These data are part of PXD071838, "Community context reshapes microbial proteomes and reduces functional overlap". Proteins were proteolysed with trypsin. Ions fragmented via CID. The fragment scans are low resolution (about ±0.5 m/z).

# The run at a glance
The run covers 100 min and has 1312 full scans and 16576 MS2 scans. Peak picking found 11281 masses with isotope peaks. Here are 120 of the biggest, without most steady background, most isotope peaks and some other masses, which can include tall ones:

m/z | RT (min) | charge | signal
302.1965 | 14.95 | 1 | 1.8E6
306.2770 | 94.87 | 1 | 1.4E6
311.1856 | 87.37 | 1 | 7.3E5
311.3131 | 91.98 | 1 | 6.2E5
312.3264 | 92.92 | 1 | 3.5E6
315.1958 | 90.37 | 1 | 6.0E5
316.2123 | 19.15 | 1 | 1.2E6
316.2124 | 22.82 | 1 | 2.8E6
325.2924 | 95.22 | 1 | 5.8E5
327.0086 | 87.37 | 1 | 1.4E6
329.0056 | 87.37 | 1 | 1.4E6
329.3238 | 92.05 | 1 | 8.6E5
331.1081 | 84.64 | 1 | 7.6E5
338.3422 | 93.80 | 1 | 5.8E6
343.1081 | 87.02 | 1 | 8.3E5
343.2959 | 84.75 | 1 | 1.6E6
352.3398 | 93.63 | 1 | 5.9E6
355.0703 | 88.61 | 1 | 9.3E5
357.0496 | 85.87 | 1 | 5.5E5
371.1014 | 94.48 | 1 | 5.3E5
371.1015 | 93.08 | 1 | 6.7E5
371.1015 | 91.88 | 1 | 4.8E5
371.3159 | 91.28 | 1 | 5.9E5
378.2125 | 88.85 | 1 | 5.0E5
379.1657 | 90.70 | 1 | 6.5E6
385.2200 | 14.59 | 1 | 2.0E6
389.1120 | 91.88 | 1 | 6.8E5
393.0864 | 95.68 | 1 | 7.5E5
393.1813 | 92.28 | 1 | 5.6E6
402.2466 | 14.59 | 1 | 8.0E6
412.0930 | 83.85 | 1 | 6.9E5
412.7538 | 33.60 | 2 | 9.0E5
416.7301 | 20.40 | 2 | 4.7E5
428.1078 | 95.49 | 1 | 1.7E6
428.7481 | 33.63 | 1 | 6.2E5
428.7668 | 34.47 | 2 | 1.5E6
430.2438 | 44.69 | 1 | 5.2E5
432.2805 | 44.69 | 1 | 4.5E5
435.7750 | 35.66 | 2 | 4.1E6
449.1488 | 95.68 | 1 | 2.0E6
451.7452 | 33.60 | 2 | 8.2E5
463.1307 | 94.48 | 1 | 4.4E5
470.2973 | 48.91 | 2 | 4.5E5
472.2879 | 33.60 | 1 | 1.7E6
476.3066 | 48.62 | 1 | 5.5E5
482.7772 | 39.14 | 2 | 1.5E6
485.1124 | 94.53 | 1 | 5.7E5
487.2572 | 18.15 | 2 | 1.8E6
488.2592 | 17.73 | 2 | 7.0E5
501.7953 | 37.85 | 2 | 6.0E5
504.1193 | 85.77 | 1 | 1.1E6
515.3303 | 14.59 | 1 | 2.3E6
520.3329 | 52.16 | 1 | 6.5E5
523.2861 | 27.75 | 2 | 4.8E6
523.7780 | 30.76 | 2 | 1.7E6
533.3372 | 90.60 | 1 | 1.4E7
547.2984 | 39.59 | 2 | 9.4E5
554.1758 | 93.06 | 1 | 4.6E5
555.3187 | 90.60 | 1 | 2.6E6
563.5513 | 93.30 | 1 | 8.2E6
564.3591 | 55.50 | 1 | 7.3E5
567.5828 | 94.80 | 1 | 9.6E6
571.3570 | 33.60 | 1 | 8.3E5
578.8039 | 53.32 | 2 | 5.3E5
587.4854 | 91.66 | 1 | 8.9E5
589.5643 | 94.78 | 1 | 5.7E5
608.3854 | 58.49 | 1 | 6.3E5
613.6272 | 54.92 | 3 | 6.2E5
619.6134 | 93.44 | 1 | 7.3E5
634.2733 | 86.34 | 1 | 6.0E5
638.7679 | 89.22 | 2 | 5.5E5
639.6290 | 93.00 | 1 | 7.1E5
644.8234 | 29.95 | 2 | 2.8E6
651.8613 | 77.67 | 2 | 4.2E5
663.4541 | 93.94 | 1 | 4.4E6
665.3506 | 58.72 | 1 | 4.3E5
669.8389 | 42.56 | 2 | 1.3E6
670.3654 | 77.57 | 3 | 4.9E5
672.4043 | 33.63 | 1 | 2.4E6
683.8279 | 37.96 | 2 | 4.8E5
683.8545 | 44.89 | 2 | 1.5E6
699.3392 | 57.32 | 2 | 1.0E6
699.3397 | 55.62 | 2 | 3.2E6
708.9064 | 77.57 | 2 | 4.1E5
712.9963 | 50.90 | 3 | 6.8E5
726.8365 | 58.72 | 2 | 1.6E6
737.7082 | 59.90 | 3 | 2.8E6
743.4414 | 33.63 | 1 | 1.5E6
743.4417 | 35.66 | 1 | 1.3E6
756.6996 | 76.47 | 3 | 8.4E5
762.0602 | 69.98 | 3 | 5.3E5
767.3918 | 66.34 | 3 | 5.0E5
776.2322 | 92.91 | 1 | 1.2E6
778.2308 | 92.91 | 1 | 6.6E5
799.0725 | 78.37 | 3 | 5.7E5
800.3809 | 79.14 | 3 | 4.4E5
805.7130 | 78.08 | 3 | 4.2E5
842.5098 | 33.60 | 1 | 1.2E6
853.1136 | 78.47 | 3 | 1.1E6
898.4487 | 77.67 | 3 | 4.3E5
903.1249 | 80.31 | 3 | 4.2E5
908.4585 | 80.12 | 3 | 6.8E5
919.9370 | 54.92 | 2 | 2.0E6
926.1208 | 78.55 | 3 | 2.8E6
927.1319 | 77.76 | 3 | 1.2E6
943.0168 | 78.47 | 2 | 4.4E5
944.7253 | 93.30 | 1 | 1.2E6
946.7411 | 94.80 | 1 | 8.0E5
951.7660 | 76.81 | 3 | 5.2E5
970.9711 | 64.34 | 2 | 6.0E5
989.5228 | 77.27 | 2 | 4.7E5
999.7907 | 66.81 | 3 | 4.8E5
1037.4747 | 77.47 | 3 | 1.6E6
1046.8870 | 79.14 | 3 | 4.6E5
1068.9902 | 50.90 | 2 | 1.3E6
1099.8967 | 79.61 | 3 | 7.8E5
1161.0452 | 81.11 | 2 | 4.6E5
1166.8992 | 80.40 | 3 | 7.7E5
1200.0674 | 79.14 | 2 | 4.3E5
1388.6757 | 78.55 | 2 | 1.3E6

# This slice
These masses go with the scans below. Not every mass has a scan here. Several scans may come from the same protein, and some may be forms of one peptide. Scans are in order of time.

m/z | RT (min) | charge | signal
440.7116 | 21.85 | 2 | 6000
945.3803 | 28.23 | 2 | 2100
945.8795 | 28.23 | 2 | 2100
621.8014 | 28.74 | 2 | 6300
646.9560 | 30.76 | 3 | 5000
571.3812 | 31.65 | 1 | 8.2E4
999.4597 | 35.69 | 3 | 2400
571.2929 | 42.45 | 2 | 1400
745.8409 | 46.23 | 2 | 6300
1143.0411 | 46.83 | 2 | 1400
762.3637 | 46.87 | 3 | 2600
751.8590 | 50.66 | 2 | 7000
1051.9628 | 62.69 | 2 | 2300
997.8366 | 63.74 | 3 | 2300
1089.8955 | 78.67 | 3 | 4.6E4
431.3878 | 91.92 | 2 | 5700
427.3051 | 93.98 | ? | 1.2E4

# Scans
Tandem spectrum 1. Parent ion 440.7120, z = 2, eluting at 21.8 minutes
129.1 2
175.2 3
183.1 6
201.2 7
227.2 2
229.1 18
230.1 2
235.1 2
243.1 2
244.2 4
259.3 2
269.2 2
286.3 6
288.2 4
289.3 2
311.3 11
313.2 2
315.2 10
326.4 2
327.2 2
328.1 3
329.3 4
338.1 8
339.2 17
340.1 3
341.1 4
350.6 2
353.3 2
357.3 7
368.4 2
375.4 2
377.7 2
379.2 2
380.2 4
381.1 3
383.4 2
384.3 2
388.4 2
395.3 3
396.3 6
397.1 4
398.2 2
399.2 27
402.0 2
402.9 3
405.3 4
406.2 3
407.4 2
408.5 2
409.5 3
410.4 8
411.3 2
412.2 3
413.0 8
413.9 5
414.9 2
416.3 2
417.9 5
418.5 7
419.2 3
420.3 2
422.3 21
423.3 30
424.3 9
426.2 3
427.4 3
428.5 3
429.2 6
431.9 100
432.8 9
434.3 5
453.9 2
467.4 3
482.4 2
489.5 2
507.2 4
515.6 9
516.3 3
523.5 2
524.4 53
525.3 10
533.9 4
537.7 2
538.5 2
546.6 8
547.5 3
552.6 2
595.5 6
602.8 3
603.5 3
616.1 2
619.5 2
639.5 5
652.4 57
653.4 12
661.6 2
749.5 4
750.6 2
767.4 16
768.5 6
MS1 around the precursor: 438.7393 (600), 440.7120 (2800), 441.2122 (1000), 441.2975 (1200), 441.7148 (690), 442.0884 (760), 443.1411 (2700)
Ranked matches:
1. IDGAGEYR - 0.99
Source protein: Multiple sugar transport system permease protein (SAMN02745229_03503, A0A1M6DC42, Butyrivibrio fibrisolvens)
Interpreted peaks: y1 at 175.2 | a2 at 201.2 | b2 at 229.1 | b3 at 286.3 | b4-H2O at 339.2 | b4 at 357.3 | b5-H2O at 396.3 | prec-H2O(2+) at 431.9 | y3 at 467.4 | y4 at 524.4 | y5 at 595.5 | y6 at 652.4 | y6 13C at 653.4 | y7 at 767.4 | y7 13C at 768.5

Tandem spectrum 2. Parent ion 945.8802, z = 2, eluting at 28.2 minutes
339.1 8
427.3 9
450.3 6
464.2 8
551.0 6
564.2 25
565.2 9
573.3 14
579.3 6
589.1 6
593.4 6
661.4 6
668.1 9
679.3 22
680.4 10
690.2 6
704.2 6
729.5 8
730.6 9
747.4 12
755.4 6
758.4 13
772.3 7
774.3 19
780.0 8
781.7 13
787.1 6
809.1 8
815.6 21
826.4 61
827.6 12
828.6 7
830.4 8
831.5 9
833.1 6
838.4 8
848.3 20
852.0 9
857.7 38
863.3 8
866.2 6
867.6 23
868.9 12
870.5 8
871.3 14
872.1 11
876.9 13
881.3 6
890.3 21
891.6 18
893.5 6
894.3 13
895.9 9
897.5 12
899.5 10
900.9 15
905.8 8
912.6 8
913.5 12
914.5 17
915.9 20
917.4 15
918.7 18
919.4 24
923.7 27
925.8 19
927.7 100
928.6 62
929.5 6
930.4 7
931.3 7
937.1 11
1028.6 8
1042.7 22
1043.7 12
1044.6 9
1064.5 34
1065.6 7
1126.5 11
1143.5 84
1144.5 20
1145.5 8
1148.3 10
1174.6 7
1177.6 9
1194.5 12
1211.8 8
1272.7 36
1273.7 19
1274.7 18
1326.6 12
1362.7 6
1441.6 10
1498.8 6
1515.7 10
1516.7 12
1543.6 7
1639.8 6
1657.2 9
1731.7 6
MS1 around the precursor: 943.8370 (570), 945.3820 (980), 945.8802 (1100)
Ranked matches:
1. ASSENEETTDFDNTDSK at M+1 - 0.99
Source protein: Uncharacterized protein (SAMN02745229_02314, A0A1M5ZJ55, Butyrivibrio fibrisolvens)
Interpreted peaks: y4 at 450.3 | y5 at 564.2 | y5 13C at 565.2 | y6-H2O at 661.4 | y6 at 679.3 | y6 13C at 680.4 | b7-H2O at 729.5 | b7 at 747.4 | y13(2+) at 758.4 | y7 at 826.4 | y7 13C at 827.6 | b8-H2O at 830.4 | b8 at 848.3 | y15-H2O(2+) at 857.7 | b9-H2O at 931.3 | y9 at 1042.7 | y9 13C at 1043.7 | b10 at 1064.5 | b10 13C at 1065.6 | y10-NH3 at 1126.5 | y10 at 1143.5 | y10 13C at 1144.5 | b11-NH3 at 1194.5 | y11 at 1272.7 | y11 13C at 1273.7 | b12 at 1326.6 | y13 at 1515.7 | b15-NH3 at 1639.8 | y15 at 1731.7

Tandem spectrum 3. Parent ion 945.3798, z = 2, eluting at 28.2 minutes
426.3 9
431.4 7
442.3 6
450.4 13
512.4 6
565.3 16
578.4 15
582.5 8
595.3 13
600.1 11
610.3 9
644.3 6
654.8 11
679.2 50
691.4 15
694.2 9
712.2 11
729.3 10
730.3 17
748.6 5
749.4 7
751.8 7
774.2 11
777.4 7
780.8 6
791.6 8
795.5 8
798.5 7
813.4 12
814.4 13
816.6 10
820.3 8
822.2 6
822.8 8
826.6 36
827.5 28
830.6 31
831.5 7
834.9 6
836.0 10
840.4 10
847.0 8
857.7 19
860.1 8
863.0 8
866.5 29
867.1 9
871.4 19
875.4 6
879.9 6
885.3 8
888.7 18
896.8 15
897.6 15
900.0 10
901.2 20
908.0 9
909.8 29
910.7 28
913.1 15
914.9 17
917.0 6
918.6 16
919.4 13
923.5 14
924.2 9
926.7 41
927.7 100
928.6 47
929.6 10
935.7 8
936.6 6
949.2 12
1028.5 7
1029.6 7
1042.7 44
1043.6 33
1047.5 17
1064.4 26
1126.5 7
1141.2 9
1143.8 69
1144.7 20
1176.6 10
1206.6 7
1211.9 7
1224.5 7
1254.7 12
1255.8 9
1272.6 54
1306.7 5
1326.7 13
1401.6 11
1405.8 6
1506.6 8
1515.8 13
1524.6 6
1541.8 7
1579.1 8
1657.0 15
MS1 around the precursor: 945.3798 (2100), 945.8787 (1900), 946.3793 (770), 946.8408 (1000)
Ranked matches:
1. ASSENEETTDFDNTDSK - 0.99
Source protein: Uncharacterized protein (SAMN02745229_02314, A0A1M5ZJ55, Butyrivibrio fibrisolvens)
Interpreted peaks: y4 at 450.4 | y6 at 679.2 | b7-H2O at 729.3 | b7-NH3 at 730.3 | y7 at 826.6 | b8-H2O at 830.6 | y15(2+) at 866.5 | y8-H2O at 923.5 | y9 at 1042.7 | y9 13C at 1043.6 | b10-NH3 at 1047.5 | b10 at 1064.4 | y10-NH3 at 1126.5 | y10 at 1143.8 | y10 13C at 1144.7 | y11-H2O at 1254.7 | y11-H2O 13C at 1255.8 | y11 at 1272.6 | b12 at 1326.7 | y12 at 1401.6 | y13 at 1515.8 | b14-NH3 at 1524.6 | b14 at 1541.8

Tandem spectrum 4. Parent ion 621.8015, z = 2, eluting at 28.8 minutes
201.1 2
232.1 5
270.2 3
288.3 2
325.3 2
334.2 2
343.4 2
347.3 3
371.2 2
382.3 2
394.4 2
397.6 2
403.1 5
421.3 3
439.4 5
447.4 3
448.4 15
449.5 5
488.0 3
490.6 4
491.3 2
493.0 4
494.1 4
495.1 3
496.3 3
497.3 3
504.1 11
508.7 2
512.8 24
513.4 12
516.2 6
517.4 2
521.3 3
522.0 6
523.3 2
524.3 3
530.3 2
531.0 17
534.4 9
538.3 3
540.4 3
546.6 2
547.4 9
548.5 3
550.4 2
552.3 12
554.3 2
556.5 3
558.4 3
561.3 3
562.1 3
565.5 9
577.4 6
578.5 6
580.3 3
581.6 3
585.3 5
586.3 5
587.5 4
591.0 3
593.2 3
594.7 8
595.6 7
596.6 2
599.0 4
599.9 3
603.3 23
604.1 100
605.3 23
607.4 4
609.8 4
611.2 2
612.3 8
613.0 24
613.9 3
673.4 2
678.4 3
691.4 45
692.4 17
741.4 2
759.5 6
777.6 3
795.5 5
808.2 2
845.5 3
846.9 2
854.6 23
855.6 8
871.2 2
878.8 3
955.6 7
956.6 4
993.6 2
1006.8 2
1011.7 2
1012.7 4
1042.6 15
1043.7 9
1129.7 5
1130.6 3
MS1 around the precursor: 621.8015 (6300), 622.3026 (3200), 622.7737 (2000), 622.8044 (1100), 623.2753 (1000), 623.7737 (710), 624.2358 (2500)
Ranked matches:
1. ISSTYSGVTDGR - 0.99
Source protein: Uncharacterized protein (SAMN02745229_02035, A0A1M5Z7X2, Butyrivibrio fibrisolvens)
Interpreted peaks: b2 at 201.1 | y2 at 232.1 | y3 at 347.3 | b4-H2O at 371.2 | y4 at 448.4 | y4 13C at 449.5 | a5 at 524.3 | b5-H2O at 534.4 | y5 at 547.4 | y5 13C at 548.5 | b5 at 552.3 | y11(2+) at 565.5 | y6 at 604.1 | y6 13C at 605.3 | prec-H2O(2+) at 613.0 | y7-H2O at 673.4 | b7-H2O at 678.4 | y7 at 691.4 | y7 13C at 692.4 | b8 at 795.5 | y8 at 854.6 | y8 13C at 855.6 | y9 at 955.6 | y9 13C at 956.6 | y10 at 1042.6 | y10 13C at 1043.7 | y11 at 1129.7 | y11 13C at 1130.6

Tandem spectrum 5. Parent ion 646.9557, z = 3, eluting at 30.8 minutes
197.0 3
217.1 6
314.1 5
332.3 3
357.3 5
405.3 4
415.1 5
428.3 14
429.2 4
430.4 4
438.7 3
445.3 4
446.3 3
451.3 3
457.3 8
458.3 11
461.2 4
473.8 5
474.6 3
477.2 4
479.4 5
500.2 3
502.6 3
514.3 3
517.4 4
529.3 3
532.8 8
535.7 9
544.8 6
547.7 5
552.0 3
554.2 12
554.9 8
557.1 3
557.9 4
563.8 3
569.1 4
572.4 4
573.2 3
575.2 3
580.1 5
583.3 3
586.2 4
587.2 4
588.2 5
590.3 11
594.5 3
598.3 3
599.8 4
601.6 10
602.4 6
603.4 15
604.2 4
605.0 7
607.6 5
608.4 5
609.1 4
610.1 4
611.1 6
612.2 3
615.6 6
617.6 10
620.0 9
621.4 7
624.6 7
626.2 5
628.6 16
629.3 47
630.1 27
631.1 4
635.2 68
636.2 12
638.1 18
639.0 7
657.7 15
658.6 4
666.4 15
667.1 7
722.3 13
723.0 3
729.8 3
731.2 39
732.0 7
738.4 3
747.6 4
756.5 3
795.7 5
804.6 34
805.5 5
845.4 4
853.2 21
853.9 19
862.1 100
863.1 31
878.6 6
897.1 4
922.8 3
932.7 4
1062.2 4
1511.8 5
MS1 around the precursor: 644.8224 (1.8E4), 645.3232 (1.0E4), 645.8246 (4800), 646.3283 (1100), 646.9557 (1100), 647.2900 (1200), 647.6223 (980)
Ranked matches:
1. SEDFEENKDNSSEPLAK - 0.99
Source protein: Uncharacterized protein (SAMN02745229_02314, A0A1M5ZJ55, Butyrivibrio fibrisolvens)
Interpreted peaks: b2 at 217.1 | b3 at 332.3 | y4 at 428.3 | y4 13C at 429.2 | b4-H2O at 461.2 | b4 at 479.4 | y10-H2O(2+) at 535.7 | y10(2+) at 544.8 | b9(2+) at 547.7 | b5-H2O at 590.3 | y11(2+) at 601.6 | y12-H2O(2+) or y12-NH3(2+) at 657.7 | y12(2+) at 666.4 | y13-H2O(2+) or y13-NH3(2+) at 722.3 | y13(2+) or y7 at 731.2 | b13(2+) at 756.5 | y14(2+) at 804.6 | y8 at 845.4 | y15(2+) at 862.1 | b13 at 1511.8

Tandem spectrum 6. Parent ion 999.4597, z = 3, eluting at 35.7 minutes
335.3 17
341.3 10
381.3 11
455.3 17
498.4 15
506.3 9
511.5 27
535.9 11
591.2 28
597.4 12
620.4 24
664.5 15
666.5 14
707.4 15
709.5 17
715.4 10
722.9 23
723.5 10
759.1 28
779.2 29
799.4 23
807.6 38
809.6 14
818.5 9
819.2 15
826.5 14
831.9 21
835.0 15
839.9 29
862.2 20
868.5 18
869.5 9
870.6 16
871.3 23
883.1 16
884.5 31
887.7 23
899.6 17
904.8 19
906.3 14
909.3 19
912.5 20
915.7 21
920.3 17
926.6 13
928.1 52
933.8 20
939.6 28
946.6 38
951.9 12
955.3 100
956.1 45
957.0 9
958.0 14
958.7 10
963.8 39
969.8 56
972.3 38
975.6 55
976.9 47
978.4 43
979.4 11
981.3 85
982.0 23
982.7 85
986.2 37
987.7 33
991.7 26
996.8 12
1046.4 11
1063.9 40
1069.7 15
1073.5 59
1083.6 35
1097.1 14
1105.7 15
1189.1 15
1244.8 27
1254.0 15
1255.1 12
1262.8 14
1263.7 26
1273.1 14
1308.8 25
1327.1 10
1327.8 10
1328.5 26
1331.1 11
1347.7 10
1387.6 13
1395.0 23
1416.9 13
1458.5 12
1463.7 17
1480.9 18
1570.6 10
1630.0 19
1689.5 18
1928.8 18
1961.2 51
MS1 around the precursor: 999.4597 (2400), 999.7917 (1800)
Ranked matches:
1. LSSQGFSSGSSSSQ(deam)STSSNSISSSGTTEPVK - 0.45
2. LSSQGFSSGSSSSQSTSSNSISSSGTTEPVK at M+1 - 0.35
3. LSSQGFSSGSSSSQSTSSN(deam)SISSSGTTEPVK - 0.05
A deamidated peptide is hard to tell from a heavier isotope of the unmodified one.
Source protein: ATP-dependent zinc metalloprotease FtsH (ftsH, A0A1M6BSJ0, Butyrivibrio fibrisolvens)
Interpreted peaks (best match): b5-H2O or y4-NH3 at 455.3 | b6 at 620.4 | b7 at 707.4 | b16(2+) at 759.1 | y8 at 818.5 | y17(2+) at 835.0 | y18(2+) at 899.6 | b20(2+) at 946.6 | y20(2+) at 986.2 | b22(2+) at 1046.4 | y22(2+) at 1073.5 | y11 at 1105.7 | y25(2+) at 1189.1 | y26(2+) at 1262.8 | b28(2+) at 1327.8 | b14 at 1328.5 | y15 at 1480.9

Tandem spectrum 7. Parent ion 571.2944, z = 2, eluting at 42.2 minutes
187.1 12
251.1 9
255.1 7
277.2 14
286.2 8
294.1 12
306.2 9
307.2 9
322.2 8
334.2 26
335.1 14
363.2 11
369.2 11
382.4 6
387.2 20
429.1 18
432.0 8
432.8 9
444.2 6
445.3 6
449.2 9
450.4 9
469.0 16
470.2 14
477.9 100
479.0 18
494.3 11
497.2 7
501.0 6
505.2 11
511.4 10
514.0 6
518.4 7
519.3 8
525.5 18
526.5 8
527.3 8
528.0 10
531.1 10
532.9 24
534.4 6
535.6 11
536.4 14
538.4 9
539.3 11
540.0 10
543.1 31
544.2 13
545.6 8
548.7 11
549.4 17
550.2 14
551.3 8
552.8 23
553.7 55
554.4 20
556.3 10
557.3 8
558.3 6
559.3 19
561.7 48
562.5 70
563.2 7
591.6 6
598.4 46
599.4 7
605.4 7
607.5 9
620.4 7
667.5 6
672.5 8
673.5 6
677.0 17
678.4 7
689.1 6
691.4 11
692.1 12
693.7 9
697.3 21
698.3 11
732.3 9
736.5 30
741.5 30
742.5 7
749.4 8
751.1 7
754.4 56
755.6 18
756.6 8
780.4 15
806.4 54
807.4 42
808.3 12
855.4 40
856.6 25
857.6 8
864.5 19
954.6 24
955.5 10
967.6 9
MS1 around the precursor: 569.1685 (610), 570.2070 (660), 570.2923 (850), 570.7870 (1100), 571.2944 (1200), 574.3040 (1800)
Ranked matches: unknown

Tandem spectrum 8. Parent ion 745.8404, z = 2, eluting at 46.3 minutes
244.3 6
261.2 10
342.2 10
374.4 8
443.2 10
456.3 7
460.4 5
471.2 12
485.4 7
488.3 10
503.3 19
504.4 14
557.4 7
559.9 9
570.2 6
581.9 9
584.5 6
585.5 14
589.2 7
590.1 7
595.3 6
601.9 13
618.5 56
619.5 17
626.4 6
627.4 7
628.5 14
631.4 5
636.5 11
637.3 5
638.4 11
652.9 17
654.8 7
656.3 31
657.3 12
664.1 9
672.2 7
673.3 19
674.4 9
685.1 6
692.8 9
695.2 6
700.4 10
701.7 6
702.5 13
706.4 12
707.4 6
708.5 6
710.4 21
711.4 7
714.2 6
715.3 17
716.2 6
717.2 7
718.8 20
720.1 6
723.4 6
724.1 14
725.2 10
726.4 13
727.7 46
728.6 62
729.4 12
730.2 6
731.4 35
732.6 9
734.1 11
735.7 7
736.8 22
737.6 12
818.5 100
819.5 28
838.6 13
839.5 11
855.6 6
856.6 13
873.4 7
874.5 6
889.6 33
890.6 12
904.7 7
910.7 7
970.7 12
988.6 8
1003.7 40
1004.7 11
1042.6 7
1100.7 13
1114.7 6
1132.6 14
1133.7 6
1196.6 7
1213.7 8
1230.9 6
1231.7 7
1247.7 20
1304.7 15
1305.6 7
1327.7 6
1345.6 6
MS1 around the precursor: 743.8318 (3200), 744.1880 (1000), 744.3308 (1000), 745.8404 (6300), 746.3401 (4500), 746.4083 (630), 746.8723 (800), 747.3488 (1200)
Ranked matches:
1. WGDENASIDEINK - 0.99
Source protein: ABC-type multidrug transport system, ATPase and permease component (SAMN02745229_04036, A0A1M6G6D9, Butyrivibrio fibrisolvens)
Interpreted peaks: y2 at 261.2 | y3 at 374.4 | a4 at 460.4 | y4-H2O at 485.4 | b4 at 488.3 | y4 at 503.3 | y5 at 618.5 | y5 13C at 619.5 | y12(2+) at 652.9 | b6-NH3 at 656.3 | b6-NH3 13C at 657.3 | b6 at 673.3 | b6 13C at 674.4 | y6 at 731.4 | y6 13C at 732.6 | prec-H2O(2+) at 736.8 | y7 at 818.5 | y7 13C at 819.5 | b8 at 873.4 | y8 at 889.6 | y8 13C at 890.6 | b9 at 988.6 | y9 at 1003.7 | y9 13C at 1004.7 | y10-H2O at 1114.7 | y10 at 1132.6 | y10 13C at 1133.7 | y11 at 1247.7 | y12 at 1304.7 | y12 13C at 1305.6 | b12-NH3 at 1327.7

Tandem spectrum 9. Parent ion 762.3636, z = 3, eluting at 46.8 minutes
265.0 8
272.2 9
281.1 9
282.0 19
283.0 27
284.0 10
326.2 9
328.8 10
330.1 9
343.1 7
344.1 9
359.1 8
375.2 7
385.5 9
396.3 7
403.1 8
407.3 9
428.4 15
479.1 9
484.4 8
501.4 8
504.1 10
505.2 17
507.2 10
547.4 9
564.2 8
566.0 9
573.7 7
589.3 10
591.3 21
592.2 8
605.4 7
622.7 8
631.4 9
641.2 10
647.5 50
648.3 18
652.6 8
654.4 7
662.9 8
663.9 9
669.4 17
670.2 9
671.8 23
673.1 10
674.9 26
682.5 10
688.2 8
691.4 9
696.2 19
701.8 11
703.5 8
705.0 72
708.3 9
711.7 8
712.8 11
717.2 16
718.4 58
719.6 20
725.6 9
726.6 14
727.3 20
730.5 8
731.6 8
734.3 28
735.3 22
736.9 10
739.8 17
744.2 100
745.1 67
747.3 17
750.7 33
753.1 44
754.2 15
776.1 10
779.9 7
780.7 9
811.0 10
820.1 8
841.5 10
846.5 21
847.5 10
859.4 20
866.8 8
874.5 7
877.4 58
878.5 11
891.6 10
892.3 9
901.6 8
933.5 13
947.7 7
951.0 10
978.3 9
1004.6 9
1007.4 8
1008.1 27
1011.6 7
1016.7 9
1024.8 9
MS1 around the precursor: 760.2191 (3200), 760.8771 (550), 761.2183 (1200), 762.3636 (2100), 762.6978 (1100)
Ranked matches:
1. SSGGGGGGSSSVPYNSTGAAYVIPR - 0.99
Source protein: Uncharacterized protein (SAMN02745229_02035, A0A1M5Z7X2, Butyrivibrio fibrisolvens)
Interpreted peaks: y2 at 272.2 | a6 at 375.2 | b6 at 403.1 | y4 at 484.4 | y5 at 647.5 | b10 at 691.4 | y13(2+) at 705.0 | y6 at 718.4 | b20(2+) at 820.1 | y16(2+) at 841.5 | y8 at 846.5 | y8 13C at 847.5 | b12 at 877.4 | b12 13C at 878.5 | b21(2+) at 901.6 | y9 at 947.7 | b22(2+) at 951.0 | b23(2+) at 1007.4

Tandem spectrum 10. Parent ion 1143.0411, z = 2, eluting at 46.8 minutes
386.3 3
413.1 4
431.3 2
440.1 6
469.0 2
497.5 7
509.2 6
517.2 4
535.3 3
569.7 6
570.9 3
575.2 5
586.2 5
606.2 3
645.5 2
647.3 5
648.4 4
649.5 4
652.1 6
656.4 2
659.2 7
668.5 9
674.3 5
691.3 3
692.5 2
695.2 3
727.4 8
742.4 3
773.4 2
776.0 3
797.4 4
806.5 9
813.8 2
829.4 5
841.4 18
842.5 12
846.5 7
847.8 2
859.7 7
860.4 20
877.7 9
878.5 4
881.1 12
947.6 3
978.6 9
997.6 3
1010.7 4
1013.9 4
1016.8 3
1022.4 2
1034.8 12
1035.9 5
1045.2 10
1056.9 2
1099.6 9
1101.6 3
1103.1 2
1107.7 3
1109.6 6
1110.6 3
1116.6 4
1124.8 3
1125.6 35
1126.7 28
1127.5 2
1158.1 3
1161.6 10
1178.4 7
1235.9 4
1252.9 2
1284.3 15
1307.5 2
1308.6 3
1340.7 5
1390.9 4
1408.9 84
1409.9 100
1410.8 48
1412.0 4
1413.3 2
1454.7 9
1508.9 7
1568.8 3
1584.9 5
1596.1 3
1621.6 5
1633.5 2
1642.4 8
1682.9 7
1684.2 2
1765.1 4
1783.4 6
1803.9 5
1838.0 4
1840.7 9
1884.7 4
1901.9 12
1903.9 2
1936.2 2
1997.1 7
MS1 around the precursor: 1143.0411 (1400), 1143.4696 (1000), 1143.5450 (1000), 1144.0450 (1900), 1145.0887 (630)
The same neutral mass as scan 9, at another charge and at about the same time. Recurring here: scan 9's b12, y8 and y9.
Ranked matches:
1. SSGGGGGGSSSVPYNSTGAAYVIPR - 0.90
Source protein: Uncharacterized protein (SAMN02745229_02035, A0A1M5Z7X2, Butyrivibrio fibrisolvens)
Interpreted peaks: y8 at 846.5 | b12-H2O at 859.7 | b12 at 877.7 | b12 13C at 878.5 | y9 at 947.6 | y10-H2O at 1016.8 | y10 at 1034.8 | y10 13C at 1035.9 | y24(2+) at 1099.6 | y13-H2O at 1390.9 | y13 at 1408.9

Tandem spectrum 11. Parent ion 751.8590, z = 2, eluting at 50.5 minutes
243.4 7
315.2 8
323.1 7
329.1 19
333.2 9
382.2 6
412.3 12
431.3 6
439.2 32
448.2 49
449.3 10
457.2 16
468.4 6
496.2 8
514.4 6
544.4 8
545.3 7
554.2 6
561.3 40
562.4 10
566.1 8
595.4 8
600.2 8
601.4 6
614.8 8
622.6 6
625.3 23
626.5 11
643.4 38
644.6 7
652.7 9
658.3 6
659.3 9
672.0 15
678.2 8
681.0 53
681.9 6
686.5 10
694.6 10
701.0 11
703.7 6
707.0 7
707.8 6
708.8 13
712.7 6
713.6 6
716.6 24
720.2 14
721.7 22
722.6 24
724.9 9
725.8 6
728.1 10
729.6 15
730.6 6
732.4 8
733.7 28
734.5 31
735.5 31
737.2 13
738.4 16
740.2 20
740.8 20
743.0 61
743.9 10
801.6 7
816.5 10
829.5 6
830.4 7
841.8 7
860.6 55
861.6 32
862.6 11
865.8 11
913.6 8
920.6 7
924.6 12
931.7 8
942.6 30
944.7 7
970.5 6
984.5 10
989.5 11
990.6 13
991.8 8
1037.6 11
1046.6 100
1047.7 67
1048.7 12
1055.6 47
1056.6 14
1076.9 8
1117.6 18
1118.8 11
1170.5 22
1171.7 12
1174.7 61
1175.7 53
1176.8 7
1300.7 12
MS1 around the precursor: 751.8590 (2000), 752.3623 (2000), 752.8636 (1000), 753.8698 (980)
Ranked matches:
1. AAGEGAGEIWIDEGK - 0.99
Source protein: Cysteine-rich secretory protein family protein (SAMN02745229_00924, A0A1M5W734, Butyrivibrio fibrisolvens)
Interpreted peaks: y3-H2O at 315.2 | b4 at 329.1 | y3 at 333.2 | b6-H2O at 439.2 | y4 at 448.2 | y4 13C at 449.3 | b6 at 457.2 | b7-H2O at 496.2 | b7 at 514.4 | y5-NH3 at 544.4 | y5 at 561.3 | y5 13C at 562.4 | b8-H2O at 625.3 | b8-H2O 13C at 626.5 | b8 at 643.4 | y12(2+) at 652.7 | y13(2+) at 681.0 | y14(2+) at 716.6 | b9-H2O at 738.4 | prec-H2O(2+) at 743.0 | y7 at 860.6 | y7 13C at 861.6 | b10 at 942.6 | y8 at 989.5 | b11-H2O at 1037.6 | y9 at 1046.6 | y9 13C at 1047.7 | b11 at 1055.6 | b11 13C at 1056.6 | y10 at 1117.6 | y10 13C at 1118.8 | b12 at 1170.5 | b12 13C at 1171.7 | y11 at 1174.7 | y11 13C at 1175.7

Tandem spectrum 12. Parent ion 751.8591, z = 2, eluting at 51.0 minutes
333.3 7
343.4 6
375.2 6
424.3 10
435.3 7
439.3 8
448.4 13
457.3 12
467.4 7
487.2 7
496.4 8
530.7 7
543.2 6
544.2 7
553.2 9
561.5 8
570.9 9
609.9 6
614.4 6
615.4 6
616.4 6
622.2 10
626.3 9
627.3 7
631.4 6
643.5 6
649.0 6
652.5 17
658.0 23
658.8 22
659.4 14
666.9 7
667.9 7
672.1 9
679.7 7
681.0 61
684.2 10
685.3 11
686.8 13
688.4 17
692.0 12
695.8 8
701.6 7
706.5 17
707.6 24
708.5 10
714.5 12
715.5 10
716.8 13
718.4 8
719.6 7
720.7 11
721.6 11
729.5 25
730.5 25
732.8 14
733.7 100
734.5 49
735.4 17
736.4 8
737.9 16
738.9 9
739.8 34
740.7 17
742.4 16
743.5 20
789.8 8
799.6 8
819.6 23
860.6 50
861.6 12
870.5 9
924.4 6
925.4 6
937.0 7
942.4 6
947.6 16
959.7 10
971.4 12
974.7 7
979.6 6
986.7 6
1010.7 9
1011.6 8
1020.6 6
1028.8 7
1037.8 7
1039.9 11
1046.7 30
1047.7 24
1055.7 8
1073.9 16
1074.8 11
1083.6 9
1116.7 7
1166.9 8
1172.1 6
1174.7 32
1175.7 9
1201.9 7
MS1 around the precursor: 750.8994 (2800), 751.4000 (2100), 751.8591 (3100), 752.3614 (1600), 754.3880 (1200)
The same precursor as scan 11 and at about the same time. Recurring here: that scan's y3, y4, y5, y7, y9, y11, y12(2+) and y13(2+).
Ranked matches:
1. AAGEGAGEIWIDEGK - 0.99
Source protein: Cysteine-rich secretory protein family protein (SAMN02745229_00924, A0A1M5W734, Butyrivibrio fibrisolvens)
Interpreted peaks: y3 at 333.3 | b6-H2O at 439.3 | y4 at 448.4 | b6 at 457.3 | b7-H2O at 496.4 | y5 at 561.5 | y12(2+) at 652.5 | y13(2+) at 681.0 | y6-H2O at 729.5 | y6-NH3 at 730.5 | y7 at 860.6 | y7 13C at 861.6 | b10 at 942.4 | y9 at 1046.7 | y9 13C at 1047.7 | b11 at 1055.7 | y11 at 1174.7 | y11 13C at 1175.7

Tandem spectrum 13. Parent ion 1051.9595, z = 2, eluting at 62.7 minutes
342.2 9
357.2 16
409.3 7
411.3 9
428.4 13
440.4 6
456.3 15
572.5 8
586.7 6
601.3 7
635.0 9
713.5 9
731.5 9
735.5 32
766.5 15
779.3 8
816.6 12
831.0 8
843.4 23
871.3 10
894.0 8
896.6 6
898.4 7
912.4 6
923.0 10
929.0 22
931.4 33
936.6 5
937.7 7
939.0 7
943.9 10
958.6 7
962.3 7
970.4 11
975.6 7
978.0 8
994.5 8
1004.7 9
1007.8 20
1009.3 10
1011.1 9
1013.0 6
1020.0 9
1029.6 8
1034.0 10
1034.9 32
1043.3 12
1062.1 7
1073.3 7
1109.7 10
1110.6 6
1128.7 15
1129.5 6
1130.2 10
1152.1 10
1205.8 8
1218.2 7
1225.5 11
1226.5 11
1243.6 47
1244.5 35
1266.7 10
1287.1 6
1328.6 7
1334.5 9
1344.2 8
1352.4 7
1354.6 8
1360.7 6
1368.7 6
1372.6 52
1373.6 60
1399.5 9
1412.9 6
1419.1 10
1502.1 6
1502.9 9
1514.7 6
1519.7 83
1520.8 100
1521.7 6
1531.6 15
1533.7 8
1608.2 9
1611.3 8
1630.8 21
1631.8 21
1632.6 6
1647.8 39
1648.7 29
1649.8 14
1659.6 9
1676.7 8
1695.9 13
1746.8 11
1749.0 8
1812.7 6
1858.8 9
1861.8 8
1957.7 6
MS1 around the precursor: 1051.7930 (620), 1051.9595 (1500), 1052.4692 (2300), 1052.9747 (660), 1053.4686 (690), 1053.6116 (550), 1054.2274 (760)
Ranked matches:
1. IENVQFEDDDYYYYVK - 0.99
Source protein: Uncharacterized protein (SAMN02745229_02050, A0A1M5Z854, Butyrivibrio fibrisolvens)
Interpreted peaks: b3 at 357.2 | y3 at 409.3 | a4 at 428.4 | b4 at 456.3 | y4 at 572.5 | b6-H2O at 713.5 | b6 at 731.5 | y5 at 735.5 | b7-NH3 at 843.4 | y6 at 898.4 | y14(2+) at 931.4 | b8 at 975.6 | prec-H2O(2+) at 1043.3 | y8 at 1128.7 | y8 13C at 1129.5 | b10 at 1205.8 | y9-H2O at 1225.5 | y9-NH3 at 1226.5 | y9 at 1243.6 | y9 13C at 1244.5 | y10-H2O at 1354.6 | b11 at 1368.7 | y10 at 1372.6 | b12-NH3 at 1514.7 | y11 at 1519.7 | b12 at 1531.6 | y12 at 1647.8 | y12 13C at 1648.7 | b13-H2O at 1676.7 | y13 at 1746.8

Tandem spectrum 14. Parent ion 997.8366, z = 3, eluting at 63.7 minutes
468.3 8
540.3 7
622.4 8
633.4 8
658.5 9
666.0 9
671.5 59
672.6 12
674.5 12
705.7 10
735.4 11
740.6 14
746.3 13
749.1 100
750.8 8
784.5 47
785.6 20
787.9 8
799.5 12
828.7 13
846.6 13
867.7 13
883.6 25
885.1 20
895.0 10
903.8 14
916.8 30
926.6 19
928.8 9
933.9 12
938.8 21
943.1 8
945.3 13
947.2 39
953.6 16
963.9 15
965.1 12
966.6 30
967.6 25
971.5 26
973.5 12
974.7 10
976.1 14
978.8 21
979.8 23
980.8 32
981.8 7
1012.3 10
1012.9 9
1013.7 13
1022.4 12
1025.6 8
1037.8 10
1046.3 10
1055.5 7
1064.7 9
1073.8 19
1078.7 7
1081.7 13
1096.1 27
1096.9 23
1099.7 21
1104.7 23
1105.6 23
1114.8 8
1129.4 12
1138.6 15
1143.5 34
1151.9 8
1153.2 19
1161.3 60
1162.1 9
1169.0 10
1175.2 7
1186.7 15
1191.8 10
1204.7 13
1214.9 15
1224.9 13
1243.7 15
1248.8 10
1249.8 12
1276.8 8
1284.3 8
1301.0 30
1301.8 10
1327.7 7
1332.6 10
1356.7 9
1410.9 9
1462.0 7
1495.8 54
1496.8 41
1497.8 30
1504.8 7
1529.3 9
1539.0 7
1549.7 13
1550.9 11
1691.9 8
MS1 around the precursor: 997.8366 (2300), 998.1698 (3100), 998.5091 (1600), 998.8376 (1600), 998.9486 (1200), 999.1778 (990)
Ranked matches:
1. DIQTYHTFTGTTEPVNSSEVIPAVTGVK - 0.90
Source protein: RND family efflux transporter, MFP subunit (SAMN02745229_03661, A0A1M6E4U2, Butyrivibrio fibrisolvens)
Interpreted peaks: b11(2+) at 633.4 | y7 at 671.5 | y7 13C at 672.6 | y15(2+) at 749.1 | y8 at 784.5 | y8 13C at 785.6 | b14-H2O(2+) at 787.9 | b15(2+) at 846.6 | y9 at 883.6 | b16(2+) at 903.8 | y19(2+) at 943.1 | b17(2+) at 947.2 | b19(2+) at 1055.5 | y11-H2O at 1081.7 | y11 at 1099.7 | b20(2+) at 1104.7 | b21(2+) at 1161.3 | y12 at 1186.7 | y13 at 1301.0 | y13 13C at 1301.8 | b13 at 1495.8 | b15 at 1691.9

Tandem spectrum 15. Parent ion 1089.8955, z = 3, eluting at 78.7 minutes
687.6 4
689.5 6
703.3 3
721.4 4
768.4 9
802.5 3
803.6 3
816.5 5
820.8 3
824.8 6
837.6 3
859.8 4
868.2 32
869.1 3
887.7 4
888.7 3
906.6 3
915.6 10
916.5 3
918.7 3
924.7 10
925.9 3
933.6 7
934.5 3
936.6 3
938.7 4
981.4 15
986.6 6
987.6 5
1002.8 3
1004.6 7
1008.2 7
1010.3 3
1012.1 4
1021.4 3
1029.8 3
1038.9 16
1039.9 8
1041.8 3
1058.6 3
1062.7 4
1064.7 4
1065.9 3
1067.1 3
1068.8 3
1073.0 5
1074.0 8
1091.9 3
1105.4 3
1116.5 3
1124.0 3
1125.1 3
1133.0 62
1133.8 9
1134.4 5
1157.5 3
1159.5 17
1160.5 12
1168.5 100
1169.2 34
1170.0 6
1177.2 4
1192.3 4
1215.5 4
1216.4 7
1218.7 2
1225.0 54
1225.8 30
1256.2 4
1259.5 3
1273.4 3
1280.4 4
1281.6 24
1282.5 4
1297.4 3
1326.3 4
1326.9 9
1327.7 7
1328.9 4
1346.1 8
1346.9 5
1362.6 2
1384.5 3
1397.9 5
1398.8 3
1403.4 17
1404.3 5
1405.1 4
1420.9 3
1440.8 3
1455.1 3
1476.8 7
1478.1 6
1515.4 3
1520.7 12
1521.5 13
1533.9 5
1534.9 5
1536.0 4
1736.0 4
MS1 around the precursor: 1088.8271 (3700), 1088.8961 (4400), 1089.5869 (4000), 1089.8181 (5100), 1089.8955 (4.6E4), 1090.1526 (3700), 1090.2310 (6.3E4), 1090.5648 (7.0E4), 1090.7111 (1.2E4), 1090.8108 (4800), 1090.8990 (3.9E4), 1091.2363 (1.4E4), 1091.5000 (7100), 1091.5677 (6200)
Ranked matches:
1. EVSFDELLATSDIISIHAPLNDATNNLINK - 0.99
Source protein: Glycerate dehydrogenase (SAMN02745229_01275, A0A1M5X405, Butyrivibrio fibrisolvens)
Interpreted peaks: y7 at 816.5 | y16(2+) at 868.2 | y17-H2O(2+) or b8-H2O at 915.6 | y17(2+) at 924.7 | b8 at 933.6 | b8 13C at 934.5 | y18(2+) at 981.4 | b9 at 1004.6 | y19(2+) at 1038.9 | b10 at 1105.4 | y10 at 1116.5 | y21(2+) at 1133.0 | y22-H2O(2+) or y22-NH3(2+) at 1159.5 | y22(2+) at 1168.5 | y23(2+) at 1225.0 | y24(2+) at 1281.6 | y12 at 1326.9 | y25(2+) at 1346.1 | y13 at 1397.9 | y13 13C at 1398.8 | y26(2+) at 1403.4 | y28(2+) at 1520.7

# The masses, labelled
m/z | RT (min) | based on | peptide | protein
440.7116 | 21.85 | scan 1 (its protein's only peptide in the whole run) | IDGAGEYR | Multiple sugar transport system permease protein (A0A1M6DC42) (rests on one peptide)
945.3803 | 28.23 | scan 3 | ASSENEETTDFDNTDSK | Uncharacterized protein (A0A1M5ZJ55)
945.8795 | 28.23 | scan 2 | ASSENEETTDFDNTDSK at M+1 | Uncharacterized protein (A0A1M5ZJ55)
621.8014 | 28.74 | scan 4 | ISSTYSGVTDGR | Uncharacterized protein (A0A1M5Z7X2)
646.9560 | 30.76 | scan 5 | SEDFEENKDNSSEPLAK | Uncharacterized protein (A0A1M5ZJ55)
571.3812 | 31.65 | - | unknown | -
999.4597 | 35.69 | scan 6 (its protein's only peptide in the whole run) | LSSQGFSSGSSSSQ(deam)STSSNSISSSGTTEPVK (uncertain) | ftsH (rests on one peptide)
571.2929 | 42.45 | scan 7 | unknown | -
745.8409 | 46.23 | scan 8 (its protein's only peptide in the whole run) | WGDENASIDEINK | ABC-type multidrug transport system, ATPase and permease component (A0A1M6G6D9) (rests on one peptide)
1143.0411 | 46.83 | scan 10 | SSGGGGGGSSSVPYNSTGAAYVIPR | Uncharacterized protein (A0A1M5Z7X2)
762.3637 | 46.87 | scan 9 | SSGGGGGGSSSVPYNSTGAAYVIPR | Uncharacterized protein (A0A1M5Z7X2)
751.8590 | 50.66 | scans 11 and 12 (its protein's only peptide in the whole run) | AAGEGAGEIWIDEGK | Cysteine-rich secretory protein family protein (A0A1M5W734) (rests on one peptide)
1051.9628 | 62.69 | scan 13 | IENVQFEDDDYYYYVK | Uncharacterized protein (A0A1M5Z854)
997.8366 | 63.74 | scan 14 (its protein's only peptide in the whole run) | DIQTYHTFTGTTEPVNSSEVIPAVTGVK | RND family efflux transporter, MFP subunit (A0A1M6E4U2) (rests on one peptide)
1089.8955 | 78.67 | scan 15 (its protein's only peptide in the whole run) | EVSFDELLATSDIISIHAPLNDATNNLINK | Glycerate dehydrogenase (A0A1M5X405) (rests on one peptide)
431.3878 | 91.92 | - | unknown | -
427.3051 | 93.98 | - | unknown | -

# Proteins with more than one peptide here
- Scans 2, 3 and 5: 2 peptides of Uncharacterized protein (SAMN02745229_02314, A0A1M5ZJ55, Butyrivibrio fibrisolvens). These scans cover residues 505-521 and 532-548 of its 683 residues.
- Scans 4, 9 and 10: 2 peptides of Uncharacterized protein (SAMN02745229_02035, A0A1M5Z7X2, Butyrivibrio fibrisolvens). These scans cover residues 59-83 and 90-101 of its 208 residues.